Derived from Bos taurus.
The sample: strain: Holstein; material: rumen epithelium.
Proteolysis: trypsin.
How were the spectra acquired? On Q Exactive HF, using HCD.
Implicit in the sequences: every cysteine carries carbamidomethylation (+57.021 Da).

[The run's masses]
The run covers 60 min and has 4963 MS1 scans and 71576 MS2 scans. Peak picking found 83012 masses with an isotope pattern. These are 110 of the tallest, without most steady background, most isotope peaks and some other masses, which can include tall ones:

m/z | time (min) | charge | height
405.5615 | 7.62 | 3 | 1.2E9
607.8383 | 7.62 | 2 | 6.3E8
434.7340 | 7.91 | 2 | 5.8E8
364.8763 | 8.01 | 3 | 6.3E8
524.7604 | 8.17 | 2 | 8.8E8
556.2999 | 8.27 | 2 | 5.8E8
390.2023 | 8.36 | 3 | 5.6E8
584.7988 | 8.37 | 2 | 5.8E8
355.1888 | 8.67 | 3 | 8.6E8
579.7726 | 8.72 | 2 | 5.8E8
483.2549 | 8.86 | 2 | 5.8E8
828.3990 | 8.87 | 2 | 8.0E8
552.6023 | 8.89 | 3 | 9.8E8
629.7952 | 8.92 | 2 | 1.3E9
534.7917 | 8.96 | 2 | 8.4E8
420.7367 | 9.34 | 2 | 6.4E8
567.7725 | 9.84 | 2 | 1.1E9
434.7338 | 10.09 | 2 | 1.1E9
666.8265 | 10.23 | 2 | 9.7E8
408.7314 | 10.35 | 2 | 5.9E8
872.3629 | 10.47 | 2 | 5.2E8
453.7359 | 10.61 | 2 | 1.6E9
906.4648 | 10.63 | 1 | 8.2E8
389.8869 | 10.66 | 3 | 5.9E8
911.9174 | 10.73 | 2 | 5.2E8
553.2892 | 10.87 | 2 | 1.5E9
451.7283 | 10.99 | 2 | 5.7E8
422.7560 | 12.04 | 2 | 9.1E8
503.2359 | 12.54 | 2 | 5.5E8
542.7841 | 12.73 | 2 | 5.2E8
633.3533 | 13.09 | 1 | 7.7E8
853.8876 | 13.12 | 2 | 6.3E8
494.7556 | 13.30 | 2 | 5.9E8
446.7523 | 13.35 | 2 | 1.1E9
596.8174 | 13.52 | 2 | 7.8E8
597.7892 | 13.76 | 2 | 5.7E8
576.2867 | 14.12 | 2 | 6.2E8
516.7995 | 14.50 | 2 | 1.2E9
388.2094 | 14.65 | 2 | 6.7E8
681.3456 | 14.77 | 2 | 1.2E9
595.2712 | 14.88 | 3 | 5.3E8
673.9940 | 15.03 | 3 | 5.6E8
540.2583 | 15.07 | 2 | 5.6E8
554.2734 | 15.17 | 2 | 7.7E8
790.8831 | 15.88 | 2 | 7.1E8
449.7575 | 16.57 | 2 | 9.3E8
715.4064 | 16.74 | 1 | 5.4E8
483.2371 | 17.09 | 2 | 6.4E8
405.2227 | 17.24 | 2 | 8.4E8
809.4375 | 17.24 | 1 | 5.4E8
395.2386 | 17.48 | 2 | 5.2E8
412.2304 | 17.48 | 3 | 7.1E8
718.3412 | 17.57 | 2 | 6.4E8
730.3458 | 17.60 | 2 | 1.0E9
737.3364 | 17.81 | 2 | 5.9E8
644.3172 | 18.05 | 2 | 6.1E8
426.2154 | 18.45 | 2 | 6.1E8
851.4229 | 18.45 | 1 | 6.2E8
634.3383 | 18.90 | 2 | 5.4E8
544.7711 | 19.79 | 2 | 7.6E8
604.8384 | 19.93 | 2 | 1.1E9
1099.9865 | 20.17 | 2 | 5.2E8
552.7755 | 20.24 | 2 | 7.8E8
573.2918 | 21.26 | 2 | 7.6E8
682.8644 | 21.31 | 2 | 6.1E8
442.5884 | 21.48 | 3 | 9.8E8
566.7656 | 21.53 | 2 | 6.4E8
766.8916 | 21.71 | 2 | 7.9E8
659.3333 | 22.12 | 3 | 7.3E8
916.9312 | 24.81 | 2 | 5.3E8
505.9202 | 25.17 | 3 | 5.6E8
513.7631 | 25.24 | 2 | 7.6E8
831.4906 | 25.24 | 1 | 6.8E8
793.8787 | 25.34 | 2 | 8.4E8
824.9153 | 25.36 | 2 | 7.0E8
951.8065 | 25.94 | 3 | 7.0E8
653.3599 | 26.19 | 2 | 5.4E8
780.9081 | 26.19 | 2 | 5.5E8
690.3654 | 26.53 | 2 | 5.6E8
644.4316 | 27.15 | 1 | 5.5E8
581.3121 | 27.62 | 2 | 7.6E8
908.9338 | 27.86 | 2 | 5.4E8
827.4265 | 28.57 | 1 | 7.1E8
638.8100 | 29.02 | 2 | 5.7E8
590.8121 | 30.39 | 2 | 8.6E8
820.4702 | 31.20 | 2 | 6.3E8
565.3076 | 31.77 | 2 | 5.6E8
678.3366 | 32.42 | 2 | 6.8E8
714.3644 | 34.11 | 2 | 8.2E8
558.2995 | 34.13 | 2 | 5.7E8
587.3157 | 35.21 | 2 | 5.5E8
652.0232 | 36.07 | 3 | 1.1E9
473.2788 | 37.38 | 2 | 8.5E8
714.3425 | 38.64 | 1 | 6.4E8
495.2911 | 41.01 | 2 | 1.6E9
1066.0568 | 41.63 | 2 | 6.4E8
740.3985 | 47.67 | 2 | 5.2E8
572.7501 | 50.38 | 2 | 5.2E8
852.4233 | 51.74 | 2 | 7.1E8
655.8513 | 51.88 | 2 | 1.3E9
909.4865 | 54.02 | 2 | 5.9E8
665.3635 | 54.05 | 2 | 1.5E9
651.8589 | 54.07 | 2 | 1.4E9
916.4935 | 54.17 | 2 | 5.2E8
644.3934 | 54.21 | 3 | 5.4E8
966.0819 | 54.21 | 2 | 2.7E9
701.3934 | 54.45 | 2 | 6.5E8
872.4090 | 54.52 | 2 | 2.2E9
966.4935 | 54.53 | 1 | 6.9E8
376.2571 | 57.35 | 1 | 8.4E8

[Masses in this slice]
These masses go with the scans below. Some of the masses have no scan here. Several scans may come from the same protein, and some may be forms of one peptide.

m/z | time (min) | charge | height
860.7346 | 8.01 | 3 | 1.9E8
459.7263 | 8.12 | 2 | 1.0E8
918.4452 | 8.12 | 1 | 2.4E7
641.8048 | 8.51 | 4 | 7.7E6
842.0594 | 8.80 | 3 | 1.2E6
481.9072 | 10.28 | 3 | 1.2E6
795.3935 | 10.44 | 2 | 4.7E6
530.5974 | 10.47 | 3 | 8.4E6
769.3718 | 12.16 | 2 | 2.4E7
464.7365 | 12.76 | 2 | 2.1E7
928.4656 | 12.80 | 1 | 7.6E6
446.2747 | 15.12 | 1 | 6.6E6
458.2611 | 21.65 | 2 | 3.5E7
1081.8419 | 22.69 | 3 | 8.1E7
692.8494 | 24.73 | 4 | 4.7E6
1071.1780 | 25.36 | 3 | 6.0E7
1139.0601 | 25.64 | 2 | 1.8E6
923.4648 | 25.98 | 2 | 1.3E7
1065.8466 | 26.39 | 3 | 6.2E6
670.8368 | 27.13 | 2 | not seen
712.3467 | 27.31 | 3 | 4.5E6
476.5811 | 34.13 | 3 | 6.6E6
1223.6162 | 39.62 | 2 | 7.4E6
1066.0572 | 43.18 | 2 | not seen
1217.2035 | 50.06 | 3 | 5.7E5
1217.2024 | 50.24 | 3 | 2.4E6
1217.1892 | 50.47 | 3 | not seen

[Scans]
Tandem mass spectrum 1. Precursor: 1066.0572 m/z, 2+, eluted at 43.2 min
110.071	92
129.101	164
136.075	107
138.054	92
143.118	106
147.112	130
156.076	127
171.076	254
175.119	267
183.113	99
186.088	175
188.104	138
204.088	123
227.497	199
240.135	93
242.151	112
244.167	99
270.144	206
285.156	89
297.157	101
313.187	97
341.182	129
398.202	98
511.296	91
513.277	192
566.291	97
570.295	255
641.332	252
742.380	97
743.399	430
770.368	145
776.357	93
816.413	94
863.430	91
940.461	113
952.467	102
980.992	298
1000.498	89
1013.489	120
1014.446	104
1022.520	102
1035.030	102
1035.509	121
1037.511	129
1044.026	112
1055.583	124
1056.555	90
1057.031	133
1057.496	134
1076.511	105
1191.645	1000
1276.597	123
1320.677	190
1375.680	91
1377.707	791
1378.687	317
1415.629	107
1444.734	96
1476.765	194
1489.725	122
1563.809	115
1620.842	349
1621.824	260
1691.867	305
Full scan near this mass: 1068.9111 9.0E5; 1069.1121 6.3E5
Hits:
1. GLP(+15.99)GVAGSVGEP(+15.99)GPLGIAGPP(+15.99)GAR (leaning, 65%)
2. another sequence or form (doubtful, 35%)
Peak annotations: y1 at 175.12; y5 at 513.28; y6 at 570.30; y7 at 641.33; y13 at 1191.65; y16 at 1476.77; y17 at 1563.81; y18 at 1620.84; y19 at 1691.87; y22^2 at 980.99; b4 at 341.18; b6 at 511.30; b11 at 940.46; b15 at 1320.68; b16 at 1377.71; b12-H2O at 1035.51; a2 at 143.12; a4 at 313.19; internal P(+15.99)G at 171.08; internal GIA at 242.15; internal P(+15.99)GV at 270.14; internal GVAG at 285.16; internal P(+15.99)GVAG at 398.20

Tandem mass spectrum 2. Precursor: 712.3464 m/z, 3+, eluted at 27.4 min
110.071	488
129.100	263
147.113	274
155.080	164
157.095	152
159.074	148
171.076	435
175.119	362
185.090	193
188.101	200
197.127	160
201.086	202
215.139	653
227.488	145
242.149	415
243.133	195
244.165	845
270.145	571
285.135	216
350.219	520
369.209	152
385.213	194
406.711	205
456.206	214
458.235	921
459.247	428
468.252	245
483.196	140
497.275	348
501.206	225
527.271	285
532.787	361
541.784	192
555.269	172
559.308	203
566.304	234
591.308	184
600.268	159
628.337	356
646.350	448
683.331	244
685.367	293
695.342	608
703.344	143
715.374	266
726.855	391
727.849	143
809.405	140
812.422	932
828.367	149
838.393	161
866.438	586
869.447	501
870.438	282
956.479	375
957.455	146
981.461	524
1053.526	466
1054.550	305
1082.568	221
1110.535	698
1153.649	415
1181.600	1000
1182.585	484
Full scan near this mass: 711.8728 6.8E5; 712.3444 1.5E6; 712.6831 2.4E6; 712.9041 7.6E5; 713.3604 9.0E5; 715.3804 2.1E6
Hits:
1. GEP(+15.99)GVVGAP(+15.99)GTAGPSGPSGLPGER (leaning, 70%)
2. another sequence or form (doubtful, 30%)
Peak annotations: y1 at 175.12; y4 at 458.24; y6 at 628.34; y7 at 715.37; y8 at 812.42; y8^2 at 406.71; y9 at 869.45; y10 at 956.48; y11 at 1053.53; y11^2 at 527.27; y12 at 1110.54; y13 at 1181.60; y13^2 at 591.31; y16^2 at 726.86; b5 at 456.21; b6 at 555.27; b8 at 683.33; a2 at 159.07; internal P(+15.99)GV at 270.15

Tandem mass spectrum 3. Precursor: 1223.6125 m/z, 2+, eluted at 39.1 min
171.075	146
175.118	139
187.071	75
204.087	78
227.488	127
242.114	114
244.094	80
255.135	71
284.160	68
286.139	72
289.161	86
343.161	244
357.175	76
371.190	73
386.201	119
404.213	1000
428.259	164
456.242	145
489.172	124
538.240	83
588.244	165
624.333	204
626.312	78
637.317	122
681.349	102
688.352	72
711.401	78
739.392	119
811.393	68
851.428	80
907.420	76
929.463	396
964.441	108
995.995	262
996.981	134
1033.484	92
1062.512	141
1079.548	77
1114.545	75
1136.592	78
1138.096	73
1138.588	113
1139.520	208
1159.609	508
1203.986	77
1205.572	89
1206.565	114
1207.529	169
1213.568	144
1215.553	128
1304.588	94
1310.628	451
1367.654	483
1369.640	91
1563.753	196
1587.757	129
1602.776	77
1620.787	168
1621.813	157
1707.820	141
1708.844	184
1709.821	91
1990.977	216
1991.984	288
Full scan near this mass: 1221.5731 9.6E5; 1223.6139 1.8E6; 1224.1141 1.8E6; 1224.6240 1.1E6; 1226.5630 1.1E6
Hits:
1. GEVGLP(+15.99)GLSGPVGP(+15.99)P(+15.99)GNP(+15.99)GANGLP(+15.99)GAK (tentative, 40%)
2. another sequence or form (tentative, 60%)
Peak annotations: y14 at 1310.63; y15 at 1367.65; y17 at 1563.75; y18 at 1620.79; y19 at 1707.82; y22 at 1990.98; y22^2 at 996.00; b2 at 187.07; b3 at 286.14; b4 at 343.16; b5 at 456.24; b7 at 626.31; b8 at 739.39; b13 at 1136.59; y4-NH3 at 371.19; a8 at 711.40; internal SGP at 242.11; internal GLP(+15.99) at 284.16; y22 M+1 at 1991.98

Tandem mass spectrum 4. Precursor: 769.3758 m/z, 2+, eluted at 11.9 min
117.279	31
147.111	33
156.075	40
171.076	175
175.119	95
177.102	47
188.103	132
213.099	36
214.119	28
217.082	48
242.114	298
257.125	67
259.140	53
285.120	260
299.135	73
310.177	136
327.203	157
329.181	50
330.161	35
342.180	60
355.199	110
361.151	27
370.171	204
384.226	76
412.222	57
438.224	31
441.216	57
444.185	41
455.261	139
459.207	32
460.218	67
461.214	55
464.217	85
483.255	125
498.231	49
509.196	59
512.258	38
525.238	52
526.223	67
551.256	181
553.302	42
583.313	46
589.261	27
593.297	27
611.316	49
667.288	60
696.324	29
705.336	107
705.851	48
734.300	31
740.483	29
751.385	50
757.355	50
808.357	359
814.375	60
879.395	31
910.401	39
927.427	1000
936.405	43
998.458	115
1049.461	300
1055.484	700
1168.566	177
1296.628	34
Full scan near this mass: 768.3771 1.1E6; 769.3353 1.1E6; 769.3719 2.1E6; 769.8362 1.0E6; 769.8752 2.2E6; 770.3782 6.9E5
Hits:
1. GAP(+15.99)GAIGAP(+15.99)GPAGANGDR (fairly confident, 90%)
Peak annotations: y1 at 175.12; y4 at 461.21; y6 at 589.26; y8 at 757.36; y9 at 814.38; y10 at 927.43; y10^2 at 464.22; y11 at 998.46; y12 at 1055.48; y13 at 1168.57; y15 at 1296.63; y16^2 at 705.34; b3 at 242.11; b4 at 299.14; b5 at 370.17; b6 at 483.26; b8 at 611.32; y4-NH3 at 444.19; y10-NH3 at 910.40; b8-H2O at 593.30; a3 at 214.12; a6 at 455.26; internal P(+15.99)G at 171.08; internal P(+15.99)GAI at 355.20

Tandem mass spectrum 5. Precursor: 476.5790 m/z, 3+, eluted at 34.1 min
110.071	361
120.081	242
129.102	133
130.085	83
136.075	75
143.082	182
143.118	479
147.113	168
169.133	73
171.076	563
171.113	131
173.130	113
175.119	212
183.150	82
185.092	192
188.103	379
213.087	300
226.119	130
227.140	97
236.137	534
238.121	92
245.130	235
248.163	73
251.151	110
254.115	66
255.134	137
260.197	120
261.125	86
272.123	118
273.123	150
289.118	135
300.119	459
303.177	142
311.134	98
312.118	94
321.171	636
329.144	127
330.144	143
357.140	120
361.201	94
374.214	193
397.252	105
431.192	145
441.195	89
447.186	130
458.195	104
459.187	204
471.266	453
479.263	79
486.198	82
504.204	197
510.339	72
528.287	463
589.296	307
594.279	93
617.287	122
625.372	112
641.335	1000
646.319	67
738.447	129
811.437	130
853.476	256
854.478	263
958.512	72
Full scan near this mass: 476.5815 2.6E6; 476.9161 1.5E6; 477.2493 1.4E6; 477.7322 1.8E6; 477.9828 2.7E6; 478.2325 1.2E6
Hits:
1. GIP(+15.99)GEFGLP(+15.99)GPAGAR (leaning, 70%)
2. another sequence or form (doubtful, 30%)
Peak annotations: y1 at 175.12; y3 at 303.18; y4 at 374.21; y5 at 471.27; y5^2 at 236.14; y6 at 528.29; y7 at 641.34; y7^2 at 321.17; y9 at 811.44; y10 at 958.51; b2 at 171.11; b6 at 617.29; a2 at 143.12; a6 at 589.30; internal GPA at 226.12; internal P(+15.99)GE at 300.12; internal P(+15.99)GEF at 447.19; internal P(+15.99)GEFG at 504.20; imm. F at 120.08

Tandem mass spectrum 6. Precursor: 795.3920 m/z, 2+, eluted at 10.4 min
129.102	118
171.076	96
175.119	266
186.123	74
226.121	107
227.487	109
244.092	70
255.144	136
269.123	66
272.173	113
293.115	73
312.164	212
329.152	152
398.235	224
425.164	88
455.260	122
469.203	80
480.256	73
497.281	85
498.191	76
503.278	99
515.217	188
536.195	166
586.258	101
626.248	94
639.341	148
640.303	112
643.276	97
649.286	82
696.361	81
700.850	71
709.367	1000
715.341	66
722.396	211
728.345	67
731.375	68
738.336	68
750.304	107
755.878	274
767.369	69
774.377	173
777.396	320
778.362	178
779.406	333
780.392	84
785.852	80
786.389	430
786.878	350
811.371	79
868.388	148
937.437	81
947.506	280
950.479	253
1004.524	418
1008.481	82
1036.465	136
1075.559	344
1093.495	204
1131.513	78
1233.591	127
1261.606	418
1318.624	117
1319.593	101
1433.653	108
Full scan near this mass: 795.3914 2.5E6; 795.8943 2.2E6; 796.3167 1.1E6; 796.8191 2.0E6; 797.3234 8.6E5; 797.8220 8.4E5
Hits:
1. GDRGEAGPAGPAGPAGPR (confident, 99%)
Peak annotations: y1 at 175.12; y2 at 272.17; y5 at 497.28; y8 at 722.40; y9 at 779.41; y11 at 947.51; y12 at 1004.52; y13 at 1075.56; y16^2 at 709.37; b3 at 329.15; b5 at 515.22; b6 at 586.26; b7 at 643.28; b9 at 811.37; b10 at 868.39; b12 at 1036.47; b13 at 1093.50; b15 at 1261.61; b16 at 1318.62; y2-NH3 at 255.14; y3-NH3 at 312.16; y5-NH3 at 480.26; y16-NH3^2 at 700.85; b5-NH3 at 498.19; b7-NH3 at 626.25; a12 at 1008.48; a15 at 1233.59; precursor-H2O^2 at 786.39; precursor-NH3^2 at 786.88

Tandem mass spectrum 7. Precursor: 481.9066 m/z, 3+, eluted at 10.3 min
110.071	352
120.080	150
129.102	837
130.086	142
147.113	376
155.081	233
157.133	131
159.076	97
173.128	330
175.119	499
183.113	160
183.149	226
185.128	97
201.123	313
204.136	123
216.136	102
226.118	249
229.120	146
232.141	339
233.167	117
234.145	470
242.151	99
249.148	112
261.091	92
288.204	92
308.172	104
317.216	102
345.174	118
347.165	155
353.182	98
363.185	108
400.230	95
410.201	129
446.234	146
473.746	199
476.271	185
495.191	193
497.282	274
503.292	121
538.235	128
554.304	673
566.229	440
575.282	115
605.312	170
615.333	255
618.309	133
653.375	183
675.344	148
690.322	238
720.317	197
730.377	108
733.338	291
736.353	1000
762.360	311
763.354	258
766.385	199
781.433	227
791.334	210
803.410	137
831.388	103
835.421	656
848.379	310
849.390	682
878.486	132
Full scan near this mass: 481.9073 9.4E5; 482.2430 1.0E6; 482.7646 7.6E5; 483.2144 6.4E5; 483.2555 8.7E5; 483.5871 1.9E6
Hits:
1. HGDQGAPGAVGPAGPR (confident, 99%)
Peak annotations: y1 at 175.12; y4 at 400.23; y5 at 497.28; y5^2 at 249.15; y6 at 554.30; y7 at 653.38; y9 at 781.43; y10 at 878.49; b5 at 495.19; b6 at 566.23; b8 at 720.32; b9 at 791.33; a6 at 538.24; internal GAP at 226.12; imm. H at 110.07

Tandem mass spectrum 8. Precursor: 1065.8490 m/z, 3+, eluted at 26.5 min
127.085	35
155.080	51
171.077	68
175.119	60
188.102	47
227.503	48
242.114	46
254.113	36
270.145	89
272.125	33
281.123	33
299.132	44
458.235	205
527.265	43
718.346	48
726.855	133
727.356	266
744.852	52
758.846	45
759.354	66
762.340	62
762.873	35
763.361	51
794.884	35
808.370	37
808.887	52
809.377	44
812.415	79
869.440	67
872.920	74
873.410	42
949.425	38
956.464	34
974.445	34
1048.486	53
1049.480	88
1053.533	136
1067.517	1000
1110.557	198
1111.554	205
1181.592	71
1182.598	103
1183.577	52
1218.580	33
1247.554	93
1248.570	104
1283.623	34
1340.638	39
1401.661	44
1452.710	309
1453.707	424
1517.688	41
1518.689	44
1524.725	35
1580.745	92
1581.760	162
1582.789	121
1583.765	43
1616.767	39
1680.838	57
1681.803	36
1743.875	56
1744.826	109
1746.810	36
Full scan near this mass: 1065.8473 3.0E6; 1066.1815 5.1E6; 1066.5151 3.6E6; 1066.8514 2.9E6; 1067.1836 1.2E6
Hits:
1. GPSGPPGPDGNKGEP(+15.99)GVVGAP(+15.99)GTAGPSGPSGLPGER (doubtful, 35%)
2. another sequence or form (leaning, 65%)
Peak annotations: y1 at 175.12; y4 at 458.24; y8 at 812.42; y9 at 869.44; y10 at 956.46; y11 at 1053.53; y11^2 at 527.27; y12 at 1110.56; y13 at 1181.59; y16 at 1452.71; y16^2 at 726.86; y18 at 1580.75; b2 at 155.08; b3 at 242.11; b4 at 299.13; b9 at 762.34; b14 at 1247.55; b17^2 at 758.85; b18^2 at 808.37; y16-NH3^2 at 718.35; b4-H2O at 281.12; b28-H2O^2 at 1183.58; a2 at 127.09; internal P(+15.99)GT-H2O at 254.11; internal P(+15.99)GV at 270.15; internal P(+15.99)GT at 272.13; b17^2 M+1 at 759.35; y12 M+1 at 1111.55; y16 M+1 at 1453.71; y18 M+1 at 1581.76

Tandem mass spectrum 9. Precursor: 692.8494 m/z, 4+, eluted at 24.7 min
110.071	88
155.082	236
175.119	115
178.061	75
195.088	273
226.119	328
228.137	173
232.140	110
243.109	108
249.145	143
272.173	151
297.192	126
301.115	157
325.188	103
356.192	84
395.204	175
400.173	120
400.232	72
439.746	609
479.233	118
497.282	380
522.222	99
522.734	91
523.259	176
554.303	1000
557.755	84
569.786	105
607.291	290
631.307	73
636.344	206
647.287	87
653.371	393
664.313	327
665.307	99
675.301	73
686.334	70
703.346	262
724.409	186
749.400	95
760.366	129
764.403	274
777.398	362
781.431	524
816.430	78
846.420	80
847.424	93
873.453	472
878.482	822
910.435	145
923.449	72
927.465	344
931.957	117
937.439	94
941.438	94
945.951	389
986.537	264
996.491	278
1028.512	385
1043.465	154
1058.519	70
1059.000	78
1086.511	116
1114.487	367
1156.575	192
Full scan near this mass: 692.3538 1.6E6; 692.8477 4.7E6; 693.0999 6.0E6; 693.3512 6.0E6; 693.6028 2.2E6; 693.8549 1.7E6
Compared with scan 7, this peptide measures about 1324.67 Da heavier. The peaks in common include that scan's y1, y4, y5, y5^2, y6, y7, y9 and y10.
Hits:
1. GHNGLQGLP(+15.99)GLAGHHGDQGAPGAVGPAGPR (tentative, 60%)
2. another sequence or form (tentative, 40%)
Peak annotations: y1 at 175.12; y2 at 272.17; y4 at 400.23; y5 at 497.28; y5^2 at 249.15; y6 at 554.30; y7 at 653.37; y8 at 724.41; y9 at 781.43; y10 at 878.48; y10^2 at 439.75; y22^2 at 996.49; b2 at 195.09; b5 at 479.23; b6 at 607.29; b7 at 664.31; b8 at 777.40; b19^2 at 910.44; b20^2 at 945.95; y7-NH3 at 636.34; y9-NH3 at 764.40; b7-NH3 at 647.29; b20-NH3^2 at 937.44; a8 at 749.40; internal PG at 155.08; internal GAP at 226.12; internal GDQ at 301.12; internal PGAV at 325.19; internal GLQG at 356.19; imm. H at 110.07

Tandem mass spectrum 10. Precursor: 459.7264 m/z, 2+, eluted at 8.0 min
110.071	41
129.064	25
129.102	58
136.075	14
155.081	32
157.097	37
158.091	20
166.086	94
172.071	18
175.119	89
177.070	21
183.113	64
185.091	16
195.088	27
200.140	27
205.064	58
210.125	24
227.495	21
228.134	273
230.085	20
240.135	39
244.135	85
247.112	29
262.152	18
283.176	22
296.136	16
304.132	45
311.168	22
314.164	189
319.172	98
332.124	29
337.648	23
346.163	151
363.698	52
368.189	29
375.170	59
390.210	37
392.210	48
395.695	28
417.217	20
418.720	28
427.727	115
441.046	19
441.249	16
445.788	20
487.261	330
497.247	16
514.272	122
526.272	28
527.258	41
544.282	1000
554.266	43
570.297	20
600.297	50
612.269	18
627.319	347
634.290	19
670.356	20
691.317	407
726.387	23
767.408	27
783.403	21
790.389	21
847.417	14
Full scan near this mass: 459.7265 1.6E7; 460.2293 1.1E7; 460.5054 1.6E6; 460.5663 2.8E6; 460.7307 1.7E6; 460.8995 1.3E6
Hits:
1. AGVM(+15.99)GPAGSR (confident, 99%)
Peak annotations: y1 at 175.12; y2 at 262.15; y3 at 319.17; y4 at 390.21; y5 at 487.26; y5^2 at 244.14; y6 at 544.28; y7 at 691.32; y7^2 at 346.16; y8 at 790.39; y8^2 at 395.70; y9 at 847.42; b2 at 129.06; b3 at 228.13; b4 at 375.17; y1-NH3 at 158.09; y6-H2O at 526.27; y6-NH3 at 527.26; y7-CH4SO at 627.32; y7-CH4SO^2 at 314.16; y7-NH3^2 at 337.65; y8-CH4SO at 726.39; y8-CH4SO^2 at 363.70; b3-H2O at 210.13; a3 at 200.14; precursor-CH4SO^2 at 427.73; internal GV-CO at 129.10; internal GP at 155.08; internal GV at 157.10; internal M(+15.99)G-CO at 177.07; internal M(+15.99)G at 205.06; internal VM(+15.99) at 247.11; internal GVM(+15.99) at 304.13

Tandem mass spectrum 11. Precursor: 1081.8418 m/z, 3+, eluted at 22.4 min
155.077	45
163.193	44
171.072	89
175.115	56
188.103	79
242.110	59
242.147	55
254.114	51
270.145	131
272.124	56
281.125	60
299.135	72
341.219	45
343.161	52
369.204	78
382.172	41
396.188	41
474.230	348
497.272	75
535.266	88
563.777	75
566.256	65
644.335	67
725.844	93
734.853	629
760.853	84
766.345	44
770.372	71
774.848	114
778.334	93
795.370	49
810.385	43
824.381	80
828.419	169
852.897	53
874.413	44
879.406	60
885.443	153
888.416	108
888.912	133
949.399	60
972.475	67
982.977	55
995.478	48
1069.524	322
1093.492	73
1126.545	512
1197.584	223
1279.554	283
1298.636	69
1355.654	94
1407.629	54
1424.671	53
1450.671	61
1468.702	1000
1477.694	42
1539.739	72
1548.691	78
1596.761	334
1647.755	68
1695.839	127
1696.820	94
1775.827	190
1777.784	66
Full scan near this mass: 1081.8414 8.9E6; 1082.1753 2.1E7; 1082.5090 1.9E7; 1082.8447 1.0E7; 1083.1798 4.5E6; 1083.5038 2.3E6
Hits:
1. GPSGPP(+15.99)GP(+15.99)DGNKGEP(+15.99)GVVGAP(+15.99)GTAGPSGPSGLP(+15.99)GER (tentative, 55%)
2. another sequence or form (tentative, 45%)
Peak annotations: y4 at 474.23; y6 at 644.34; y8 at 828.42; y9 at 885.44; y10 at 972.48; y11 at 1069.52; y11^2 at 535.27; y12 at 1126.55; y12^2 at 563.78; y13 at 1197.58; y14 at 1298.64; y15 at 1355.65; y16 at 1468.70; y16^2 at 734.85; y17 at 1539.74; y17^2 at 770.37; y18 at 1596.76; y19 at 1695.84; y22^2 at 982.98; y31^2 at 1424.67; b3 at 242.11; b4 at 299.14; b5 at 396.19; b7 at 566.26; b12 at 1093.49; b14 at 1279.55; b17 at 1548.69; b17^2 at 774.85; b18 at 1647.76; b18^2 at 824.38; b19^2 at 852.90; b20 at 1775.83; b20^2 at 888.42; y16-H2O^2 at 725.84; b4-H2O at 281.13; b20-H2O^2 at 879.41; internal P(+15.99)GT-H2O at 254.11; internal P(+15.99)GV at 270.15; internal P(+15.99)GT at 272.12; internal AP(+15.99)GT at 343.16; internal P(+15.99)GVVGA at 497.27; b20^2 M+1 at 888.91

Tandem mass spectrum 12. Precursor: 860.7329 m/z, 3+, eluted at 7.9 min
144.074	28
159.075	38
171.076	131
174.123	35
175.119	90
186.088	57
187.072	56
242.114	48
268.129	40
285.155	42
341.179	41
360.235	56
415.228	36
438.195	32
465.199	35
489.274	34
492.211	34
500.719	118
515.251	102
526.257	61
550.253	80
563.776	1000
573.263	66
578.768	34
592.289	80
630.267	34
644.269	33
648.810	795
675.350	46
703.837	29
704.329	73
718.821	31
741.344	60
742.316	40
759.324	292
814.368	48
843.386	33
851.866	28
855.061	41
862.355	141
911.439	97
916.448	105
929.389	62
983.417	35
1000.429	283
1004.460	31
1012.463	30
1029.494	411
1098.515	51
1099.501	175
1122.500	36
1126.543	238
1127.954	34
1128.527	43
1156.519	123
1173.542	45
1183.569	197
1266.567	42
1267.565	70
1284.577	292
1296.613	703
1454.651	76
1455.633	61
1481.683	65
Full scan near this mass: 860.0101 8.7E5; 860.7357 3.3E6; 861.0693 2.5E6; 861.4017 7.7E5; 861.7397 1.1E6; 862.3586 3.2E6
Hits:
1. GESGNKGEP(+15.99)GAVGQP(+15.99)GPP(+15.99)GPSGEEGKR (leaning, 75%)
2. another sequence or form (doubtful, 25%)
Peak annotations: y1 at 175.12; y3 at 360.24; y4 at 489.27; y6 at 675.35; y9 at 916.45; y10 at 1029.49; y10^2 at 515.25; y11 at 1126.54; y11^2 at 563.78; y12 at 1183.57; y12^2 at 592.29; y13 at 1296.61; y13^2 at 648.81; y15 at 1481.68; y15^2 at 741.34; y19^2 at 911.44; y21^2 at 1004.46; b2 at 187.07; b6 at 573.26; b8 at 759.32; b10 at 929.39; b10^2 at 465.20; b11 at 1000.43; b11^2 at 500.72; b12 at 1099.50; b12^2 at 550.25; b13 at 1156.52; b13^2 at 578.77; b14 at 1284.58; b16 at 1454.65; y10-NH3 at 1012.46; y14-H2O^2 at 703.84; y14-NH3^2 at 704.33; b11-NH3 at 983.42; b11-NH3^2 at 492.21; b14-H2O at 1266.57; b14-NH3 at 1267.57; b16-H2O^2 at 718.82; a2 at 159.08; a13 at 1128.53; precursor-NH3^3 at 855.06; internal P(+15.99)G at 171.08; internal GQ at 186.09; internal QP(+15.99) at 242.11; internal P(+15.99)GP at 268.13; internal VGQ at 285.16; internal P(+15.99)GAV at 341.18; internal P(+15.99)GPP(+15.99)G at 438.20; internal P(+15.99)GAVGQ at 526.26

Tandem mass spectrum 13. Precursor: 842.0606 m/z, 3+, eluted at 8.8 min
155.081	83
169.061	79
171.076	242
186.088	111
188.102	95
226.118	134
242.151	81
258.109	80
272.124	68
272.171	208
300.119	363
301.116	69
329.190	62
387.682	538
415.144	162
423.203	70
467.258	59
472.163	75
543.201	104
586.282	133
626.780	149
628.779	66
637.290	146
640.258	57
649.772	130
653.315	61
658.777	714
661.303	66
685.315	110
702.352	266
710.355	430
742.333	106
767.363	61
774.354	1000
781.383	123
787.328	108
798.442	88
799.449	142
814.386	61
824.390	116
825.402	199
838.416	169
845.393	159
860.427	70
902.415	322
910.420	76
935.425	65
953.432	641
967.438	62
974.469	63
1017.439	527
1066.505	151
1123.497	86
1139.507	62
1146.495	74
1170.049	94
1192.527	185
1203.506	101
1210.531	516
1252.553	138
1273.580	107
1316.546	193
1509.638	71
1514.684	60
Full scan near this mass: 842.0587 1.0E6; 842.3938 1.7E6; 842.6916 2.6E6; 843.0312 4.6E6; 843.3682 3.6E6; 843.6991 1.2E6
Hits:
1. GQP(+15.99)GAP(+15.99)GVKGEP(+15.99)GAP(+15.99)GENGTP(+15.99)GQTGAR (doubtful, 35%)
2. another sequence or form (leaning, 65%)
Peak annotations: y7 at 702.35; y9 at 860.43; y10 at 974.47; y13 at 1273.58; y13^2 at 637.29; y16 at 1514.68; y25^2 at 1170.05; b2 at 186.09; y13-NH3^2 at 628.78; b2-NH3 at 169.06

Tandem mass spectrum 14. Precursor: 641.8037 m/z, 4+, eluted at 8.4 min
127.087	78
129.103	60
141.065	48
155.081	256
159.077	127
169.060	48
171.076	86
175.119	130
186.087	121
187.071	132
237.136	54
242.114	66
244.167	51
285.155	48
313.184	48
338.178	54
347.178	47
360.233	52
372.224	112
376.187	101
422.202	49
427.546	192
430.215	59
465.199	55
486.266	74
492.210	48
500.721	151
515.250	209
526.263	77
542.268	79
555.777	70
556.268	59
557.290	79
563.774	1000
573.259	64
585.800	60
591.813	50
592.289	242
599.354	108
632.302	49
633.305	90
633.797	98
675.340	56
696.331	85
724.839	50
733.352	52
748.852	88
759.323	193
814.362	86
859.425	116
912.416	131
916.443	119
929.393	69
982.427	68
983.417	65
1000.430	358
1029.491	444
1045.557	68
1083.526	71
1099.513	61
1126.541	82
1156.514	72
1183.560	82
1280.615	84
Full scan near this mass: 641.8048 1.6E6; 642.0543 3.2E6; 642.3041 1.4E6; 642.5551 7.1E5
Hits:
1. GESGNKGEP(+15.99)GAVGQPGPP(+15.99)GPSGEEGKR (leaning, 75%)
2. another sequence or form (doubtful, 25%)
Peak annotations: y1 at 175.12; y3 at 360.23; y6 at 675.34; y6^2 at 338.18; y8 at 859.43; y8^2 at 430.22; y9 at 916.44; y10 at 1029.49; y10^2 at 515.25; y11 at 1126.54; y11^2 at 563.77; y11^3 at 376.19; y12 at 1183.56; y12^2 at 592.29; y13 at 1280.62; y13^3 at 427.55; y15^2 at 733.35; b2 at 187.07; b6 at 573.26; b8 at 759.32; b10 at 929.39; b10^2 at 465.20; b11 at 1000.43; b11^2 at 500.72; b12 at 1099.51; b13 at 1156.51; y13-NH3^2 at 632.30; y14-NH3^2 at 696.33; y15-NH3^2 at 724.84; b2-H2O at 169.06; b11-H2O at 982.43; b11-NH3 at 983.42; b11-NH3^2 at 492.21; a2 at 159.08; internal PG-CO at 127.09; internal PG at 155.08; internal P(+15.99)G at 171.08; internal GQ at 186.09; internal P(+15.99)GA at 242.11; internal VGQ at 285.16; internal PGPP(+15.99)G at 422.20; internal P(+15.99)GAVGQ at 526.26

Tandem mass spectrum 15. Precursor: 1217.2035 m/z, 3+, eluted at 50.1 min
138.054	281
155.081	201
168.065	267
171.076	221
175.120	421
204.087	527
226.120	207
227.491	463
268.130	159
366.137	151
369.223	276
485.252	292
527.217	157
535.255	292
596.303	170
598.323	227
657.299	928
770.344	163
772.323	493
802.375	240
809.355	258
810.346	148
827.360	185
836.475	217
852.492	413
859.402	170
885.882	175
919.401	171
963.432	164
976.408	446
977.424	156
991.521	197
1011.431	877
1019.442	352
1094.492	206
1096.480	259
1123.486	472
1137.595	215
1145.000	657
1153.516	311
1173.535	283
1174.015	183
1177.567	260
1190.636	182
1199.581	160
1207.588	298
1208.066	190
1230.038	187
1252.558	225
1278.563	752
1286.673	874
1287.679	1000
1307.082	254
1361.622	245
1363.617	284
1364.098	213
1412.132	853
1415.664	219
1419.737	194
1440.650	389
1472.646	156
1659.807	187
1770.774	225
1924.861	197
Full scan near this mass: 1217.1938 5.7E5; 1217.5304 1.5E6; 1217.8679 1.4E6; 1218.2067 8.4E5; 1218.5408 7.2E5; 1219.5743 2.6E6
Hits:
1. GSQGSQGPAGPP(+15.99)GPP(+15.99)GPPGPP(+15.99)GPSGGGYEFGFDGDFYR (doubtful, 25%)
2. GSQGSQGPAGPP(+15.99)GPP(+15.99)GPP(+15.99)GPPGPSGGGYEFGFDGDFYR (doubtful, 10%)
3. another sequence or form (leaning, 65%)
Positional isomers that this scan does not fully resolve.
Peak annotations (first sequence): y1 at 175.12; y3 at 485.25; y5 at 657.30; y6 at 772.32; y7 at 919.40; y8 at 976.41; y9 at 1123.49; y10 at 1252.56; y12 at 1472.65; y16 at 1770.77; y16^2 at 885.88; y19^2 at 1019.44; y21^2 at 1096.48; y22^2 at 1145.00; y24^2 at 1230.04; y25^2 at 1278.56; y26^2 at 1307.08; y27^2 at 1363.62; y28^2 at 1412.13; y29^2 at 1440.65; b9 at 770.34; b10 at 827.36; b13 at 1094.49; b16 at 1361.62; b6-H2O at 527.22; b10-H2O at 809.36; b10-NH3 at 810.35; b14-H2O at 1173.54; internal GP at 155.08; internal P(+15.99)G at 171.08; internal GPA at 226.12; internal GPP(+15.99) at 268.13; internal PP(+15.99)GPP(+15.99)G at 535.26

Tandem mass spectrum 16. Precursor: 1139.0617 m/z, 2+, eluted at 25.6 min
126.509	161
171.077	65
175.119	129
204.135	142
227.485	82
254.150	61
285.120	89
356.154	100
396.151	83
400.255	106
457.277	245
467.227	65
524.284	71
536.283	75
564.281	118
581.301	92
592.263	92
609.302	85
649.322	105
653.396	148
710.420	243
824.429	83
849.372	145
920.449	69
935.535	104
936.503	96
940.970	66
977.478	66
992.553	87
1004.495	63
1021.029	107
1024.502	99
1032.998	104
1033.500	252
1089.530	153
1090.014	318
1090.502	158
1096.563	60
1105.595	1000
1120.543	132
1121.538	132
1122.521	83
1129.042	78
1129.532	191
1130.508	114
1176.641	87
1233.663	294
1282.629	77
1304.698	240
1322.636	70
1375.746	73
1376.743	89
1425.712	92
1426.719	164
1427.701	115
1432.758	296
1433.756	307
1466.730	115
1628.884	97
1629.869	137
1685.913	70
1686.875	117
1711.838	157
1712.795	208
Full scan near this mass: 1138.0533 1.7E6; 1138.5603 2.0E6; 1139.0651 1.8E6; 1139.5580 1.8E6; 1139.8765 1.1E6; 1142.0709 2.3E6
Hits:
1. GYP(+15.99)GNAGP(+15.99)VGAAGAP(+15.99)GPQGPVGPVGK (tentative, 50%)
2. another sequence or form (tentative, 50%)
Peak annotations: y2 at 204.14; y4 at 400.26; y5 at 457.28; y7 at 653.40; y8 at 710.42; y10 at 935.54; y11 at 992.55; y12 at 1105.60; y13 at 1176.64; y14 at 1233.66; y15 at 1304.70; y16 at 1375.75; y17 at 1432.76; internal GPV at 254.15; internal P(+15.99)GN at 285.12; internal P(+15.99)GNA at 356.15; internal PQGPVG at 536.28; y16 M+1 at 1376.74; y17 M+1 at 1433.76

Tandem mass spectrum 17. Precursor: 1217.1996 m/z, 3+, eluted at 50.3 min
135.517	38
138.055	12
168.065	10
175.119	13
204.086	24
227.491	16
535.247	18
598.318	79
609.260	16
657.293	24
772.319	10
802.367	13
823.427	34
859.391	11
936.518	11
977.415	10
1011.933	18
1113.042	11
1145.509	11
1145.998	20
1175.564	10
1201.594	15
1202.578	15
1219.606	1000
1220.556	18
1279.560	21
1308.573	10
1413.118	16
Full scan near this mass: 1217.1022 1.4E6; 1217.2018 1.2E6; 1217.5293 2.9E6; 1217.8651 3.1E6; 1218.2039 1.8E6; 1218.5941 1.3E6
Hits: no reliable match

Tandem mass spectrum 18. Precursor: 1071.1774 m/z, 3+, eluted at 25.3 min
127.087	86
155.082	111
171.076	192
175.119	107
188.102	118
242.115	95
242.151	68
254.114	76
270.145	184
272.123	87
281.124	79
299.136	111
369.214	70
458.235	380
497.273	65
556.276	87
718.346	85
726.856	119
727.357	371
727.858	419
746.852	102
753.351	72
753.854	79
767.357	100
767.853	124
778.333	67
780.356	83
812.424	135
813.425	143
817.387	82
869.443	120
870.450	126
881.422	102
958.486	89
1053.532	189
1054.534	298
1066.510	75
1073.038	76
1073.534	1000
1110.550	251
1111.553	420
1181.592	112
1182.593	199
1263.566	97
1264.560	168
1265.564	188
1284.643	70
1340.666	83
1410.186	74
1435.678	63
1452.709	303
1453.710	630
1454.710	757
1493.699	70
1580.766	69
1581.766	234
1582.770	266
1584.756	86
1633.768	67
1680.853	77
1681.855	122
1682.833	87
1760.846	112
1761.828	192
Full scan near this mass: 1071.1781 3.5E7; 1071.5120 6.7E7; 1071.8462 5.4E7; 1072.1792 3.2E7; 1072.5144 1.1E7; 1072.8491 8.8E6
Hits:
1. GPSGPP(+15.99)GPDGNKGEP(+15.99)GVVGAP(+15.99)GTAGPSGPSGLPGER (doubtful, 35%)
2. another sequence or form (leaning, 65%)
Peak annotations: y1 at 175.12; y4 at 458.24; y8 at 812.42; y9 at 869.44; y11 at 1053.53; y12 at 1110.55; y13 at 1181.59; y16 at 1452.71; y16^2 at 726.86; y18 at 1580.77; b2 at 155.08; b3 at 242.12; b4 at 299.14; b9 at 778.33; b14 at 1263.57; b34^2 at 1454.71; y16-NH3 at 1435.68; y16-NH3^2 at 718.35; y17-NH3^2 at 753.85; b4-H2O at 281.12; a2 at 127.09; internal P(+15.99)GT-H2O at 254.11; internal P(+15.99)GV at 270.15; internal P(+15.99)GT at 272.12; internal P(+15.99)GVV at 369.21; internal P(+15.99)GVVGA at 497.27; y9 M+1 at 870.45

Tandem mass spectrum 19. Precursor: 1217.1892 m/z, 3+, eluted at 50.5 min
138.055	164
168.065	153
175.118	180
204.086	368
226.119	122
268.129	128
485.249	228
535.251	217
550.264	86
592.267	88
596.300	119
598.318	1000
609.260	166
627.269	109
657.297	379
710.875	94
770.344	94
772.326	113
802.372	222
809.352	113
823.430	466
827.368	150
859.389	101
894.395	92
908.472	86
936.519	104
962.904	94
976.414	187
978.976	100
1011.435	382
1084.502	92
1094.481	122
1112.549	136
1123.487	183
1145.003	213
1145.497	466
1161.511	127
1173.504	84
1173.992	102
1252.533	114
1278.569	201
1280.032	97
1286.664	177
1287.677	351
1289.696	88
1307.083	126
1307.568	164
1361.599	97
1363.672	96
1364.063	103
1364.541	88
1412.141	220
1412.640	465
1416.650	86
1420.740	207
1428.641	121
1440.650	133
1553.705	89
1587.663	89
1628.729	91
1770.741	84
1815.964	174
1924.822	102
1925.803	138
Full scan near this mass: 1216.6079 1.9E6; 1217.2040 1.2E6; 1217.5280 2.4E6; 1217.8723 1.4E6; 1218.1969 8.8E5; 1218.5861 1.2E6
Hits:
1. GSQGSQGPAGPP(+15.99)GPP(+15.99)GPP(+15.99)GPPGPSGGGYEFGFDGDFYR (doubtful, 30%)
2. another sequence or form (leaning, 70%)
Peak annotations: y1 at 175.12; y3 at 485.25; y5 at 657.30; y6 at 772.33; y8 at 976.41; y9 at 1123.49; y10 at 1252.53; y16 at 1770.74; y18 at 1924.82; y18^2 at 962.90; y19^2 at 1011.44; y22^2 at 1145.00; y23^2 at 1173.50; y25^2 at 1278.57; y26^2 at 1307.08; y28^2 at 1412.14; y29^2 at 1440.65; b9 at 770.34; b10 at 827.37; b13 at 1094.48; b16 at 1361.60; b19 at 1628.73; b10-H2O at 809.35; b18-H2O at 1553.71; internal GPA at 226.12; internal GPP(+15.99) at 268.13; internal PP(+15.99)GPP(+15.99)G at 535.25; y22^2 M+1 at 1145.50; y28^2 M+1 at 1412.64

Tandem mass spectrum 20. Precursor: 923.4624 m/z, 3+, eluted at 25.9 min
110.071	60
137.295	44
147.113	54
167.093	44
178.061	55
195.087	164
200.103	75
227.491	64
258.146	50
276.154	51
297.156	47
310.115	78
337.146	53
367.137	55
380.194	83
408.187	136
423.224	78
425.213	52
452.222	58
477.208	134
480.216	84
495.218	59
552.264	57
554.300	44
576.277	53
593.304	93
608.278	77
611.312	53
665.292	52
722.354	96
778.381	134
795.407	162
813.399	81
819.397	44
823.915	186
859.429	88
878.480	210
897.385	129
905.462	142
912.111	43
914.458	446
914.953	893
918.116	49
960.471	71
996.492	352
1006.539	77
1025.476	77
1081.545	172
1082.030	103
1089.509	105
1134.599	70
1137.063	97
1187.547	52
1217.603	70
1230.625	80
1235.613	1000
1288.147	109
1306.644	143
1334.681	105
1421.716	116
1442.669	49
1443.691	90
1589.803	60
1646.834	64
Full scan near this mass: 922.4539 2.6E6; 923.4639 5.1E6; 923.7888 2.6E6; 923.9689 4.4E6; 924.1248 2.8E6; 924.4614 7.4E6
Hits:
1. GHNGLQGLP(+15.99)GLAGHHGDQGAPGAVGPAGPR (doubtful, 35%)
2. another sequence or form (leaning, 65%)
Peak annotations: y6 at 554.30; y10 at 878.48; y12 at 1006.54; y13 at 1134.60; y15 at 1306.64; y16 at 1443.69; y16^2 at 722.35; y18^2 at 819.40; y22^2 at 996.49; y24^2 at 1081.55; y27^2 at 1230.63; b2 at 195.09; y25-NH3^2 at 1137.06; b8-H2O^2 at 380.19; a2 at 167.09; internal APGA at 297.16; internal HGD at 310.12; imm. H at 110.07

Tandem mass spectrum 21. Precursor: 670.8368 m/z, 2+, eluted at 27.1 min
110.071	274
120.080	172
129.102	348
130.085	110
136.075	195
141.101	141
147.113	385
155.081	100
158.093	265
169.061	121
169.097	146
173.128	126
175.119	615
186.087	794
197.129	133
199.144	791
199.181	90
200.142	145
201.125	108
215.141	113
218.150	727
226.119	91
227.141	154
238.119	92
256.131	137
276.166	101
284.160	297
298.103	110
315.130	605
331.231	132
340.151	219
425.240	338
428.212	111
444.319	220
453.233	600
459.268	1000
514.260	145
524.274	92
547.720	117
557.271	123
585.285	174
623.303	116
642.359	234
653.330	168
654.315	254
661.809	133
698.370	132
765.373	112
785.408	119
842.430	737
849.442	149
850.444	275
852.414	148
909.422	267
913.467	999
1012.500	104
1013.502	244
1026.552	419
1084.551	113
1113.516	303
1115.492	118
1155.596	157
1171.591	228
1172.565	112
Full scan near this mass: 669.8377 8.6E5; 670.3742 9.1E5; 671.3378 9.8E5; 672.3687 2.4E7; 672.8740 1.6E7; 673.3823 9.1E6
Hits:
1. NAEIAGSIAAHMR (confident, 99%)
Peak annotations: y1 at 175.12; y4 at 514.26; y6 at 698.37; y7 at 785.41; y8 at 842.43; y9 at 913.47; y10 at 1026.55; y11 at 1155.60; b2 at 186.09; b3 at 315.13; b4 at 428.21; b2-NH3 at 169.06; b3-NH3 at 298.10; a2 at 158.09; imm. H at 110.07

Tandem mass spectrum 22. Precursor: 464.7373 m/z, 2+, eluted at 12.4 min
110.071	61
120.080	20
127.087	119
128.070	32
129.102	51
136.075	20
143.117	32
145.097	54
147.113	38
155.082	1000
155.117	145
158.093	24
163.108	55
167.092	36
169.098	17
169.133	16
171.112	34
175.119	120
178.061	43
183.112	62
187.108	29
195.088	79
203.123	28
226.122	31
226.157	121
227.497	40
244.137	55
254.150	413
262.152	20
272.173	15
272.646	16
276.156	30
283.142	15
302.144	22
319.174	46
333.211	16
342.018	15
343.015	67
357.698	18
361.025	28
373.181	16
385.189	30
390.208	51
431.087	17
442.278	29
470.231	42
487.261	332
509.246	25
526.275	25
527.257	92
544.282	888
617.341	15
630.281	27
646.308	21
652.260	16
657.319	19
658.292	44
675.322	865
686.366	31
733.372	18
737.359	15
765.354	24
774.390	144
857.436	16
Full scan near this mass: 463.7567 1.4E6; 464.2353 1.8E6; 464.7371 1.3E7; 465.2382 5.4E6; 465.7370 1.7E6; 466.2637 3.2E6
Compared with scan 10, the neutral mass is about 10.02 Da heavier. The peaks in common include scan 10's y1, y2, y3, y4, y5, y5^2 and y6. Moved by the same mass: scan 10's b4 to 385.19.
Hits:
1. (+26.02)-AGVMGPAGSR (fairly confident, 85%)
2. another sequence or form (doubtful, 15%)
Peak annotations: y1 at 175.12; y2 at 262.15; y3 at 319.17; y4 at 390.21; y5 at 487.26; y5^2 at 244.14; y6 at 544.28; y6^2 at 272.65; y7 at 675.32; y8 at 774.39; b2 at 155.08; b3 at 254.15; b4 at 385.19; y1-NH3 at 158.09; y3-NH3 at 302.14; y4-NH3 at 373.18; y5-NH3 at 470.23; y6-H2O at 526.28; y6-NH3 at 527.26; y7-H2O at 657.32; y7-NH3 at 658.29; a2 at 127.09; a3 at 226.16; internal PA at 169.10; internal GPAG at 283.14

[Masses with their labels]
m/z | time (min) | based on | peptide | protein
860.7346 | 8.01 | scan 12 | GESGNKGEP(+15.99)GAVGQP(+15.99)GPP(+15.99)GPSGEEGKR (uncertain) | COL1A2, if the peptide is right
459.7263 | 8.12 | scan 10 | AGVM(+15.99)GPAGSR | COL1A2
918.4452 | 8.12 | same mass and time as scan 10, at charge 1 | AGVM(+15.99)GPAGSR | COL1A2
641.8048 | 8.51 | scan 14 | GESGNKGEP(+15.99)GAVGQPGPP(+15.99)GPSGEEGKR (uncertain) | COL1A2, if the peptide is right
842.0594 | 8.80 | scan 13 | GQP(+15.99)GAP(+15.99)GVKGEP(+15.99)GAP(+15.99)GENGTP(+15.99)GQTGAR (only a guess) | COL1A2, if the peptide is right
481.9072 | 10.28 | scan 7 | HGDQGAPGAVGPAGPR | COL1A2
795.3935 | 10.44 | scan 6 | GDRGEAGPAGPAGPAGPR | COL1A2
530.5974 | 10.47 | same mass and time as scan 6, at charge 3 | GDRGEAGPAGPAGPAGPR | COL1A2
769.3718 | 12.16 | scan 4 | GAP(+15.99)GAIGAP(+15.99)GPAGANGDR | COL1A2
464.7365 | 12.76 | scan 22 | (+26.02)-AGVMGPAGSR | COL1A2
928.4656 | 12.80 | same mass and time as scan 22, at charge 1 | (+26.02)-AGVMGPAGSR | COL1A2
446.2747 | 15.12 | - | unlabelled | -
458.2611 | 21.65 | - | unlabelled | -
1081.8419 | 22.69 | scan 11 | GPSGPP(+15.99)GP(+15.99)DGNKGEP(+15.99)GVVGAP(+15.99)GTAGPSGPSGLP(+15.99)GER (uncertain) | COL1A2, if the peptide is right
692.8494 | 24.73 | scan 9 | GHNGLQGLP(+15.99)GLAGHHGDQGAPGAVGPAGPR (uncertain) | COL1A2, if the peptide is right
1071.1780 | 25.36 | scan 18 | GPSGPP(+15.99)GPDGNKGEP(+15.99)GVVGAP(+15.99)GTAGPSGPSGLPGER (only a guess) | COL1A2, if the peptide is right
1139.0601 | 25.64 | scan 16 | GYP(+15.99)GNAGP(+15.99)VGAAGAP(+15.99)GPQGPVGPVGK (uncertain) | COL1A2, if the peptide is right
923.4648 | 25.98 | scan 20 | GHNGLQGLP(+15.99)GLAGHHGDQGAPGAVGPAGPR (only a guess) | COL1A2, if the peptide is right
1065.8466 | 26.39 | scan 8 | GPSGPPGPDGNKGEP(+15.99)GVVGAP(+15.99)GTAGPSGPSGLPGER (only a guess) | COL1A2, if the peptide is right
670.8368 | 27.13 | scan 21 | NAEIAGSIAAHMR | SCO1
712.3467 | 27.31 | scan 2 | GEP(+15.99)GVVGAP(+15.99)GTAGPSGPSGLPGER (uncertain) | COL1A2, if the peptide is right
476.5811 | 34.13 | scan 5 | GIP(+15.99)GEFGLP(+15.99)GPAGAR (uncertain) | COL1A2, if the peptide is right
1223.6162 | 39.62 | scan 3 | GEVGLP(+15.99)GLSGPVGP(+15.99)P(+15.99)GNP(+15.99)GANGLP(+15.99)GAK (only a guess) | COL1A2, if the peptide is right
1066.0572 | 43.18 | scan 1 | GLP(+15.99)GVAGSVGEP(+15.99)GPLGIAGPP(+15.99)GAR (uncertain) | COL1A2, if the peptide is right
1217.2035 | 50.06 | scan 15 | GSQGSQGPAGPP(+15.99)GPP(+15.99)GPPGPP(+15.99)GPSGGGYEFGFDGDFYR (only a guess) | COL1A2, if the peptide is right
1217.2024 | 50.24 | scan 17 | unlabelled | -
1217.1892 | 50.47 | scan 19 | GSQGSQGPAGPP(+15.99)GPP(+15.99)GPP(+15.99)GPPGPSGGGYEFGFDGDFYR (only a guess) | COL1A2, if the peptide is right

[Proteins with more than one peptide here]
- Scans 4, 6, 7, 10 and 22: 4 peptides of Collagen alpha-2(I) chain (COL1A2, P02465). These scans cover residues 412-421, 674-706 and 1036-1051 of its 1364 residues. Scans 1, 2, 3, 5, 8, 9, 11, 12, 13, 14, 15, 16, 18, 19 and 20 may belong here too.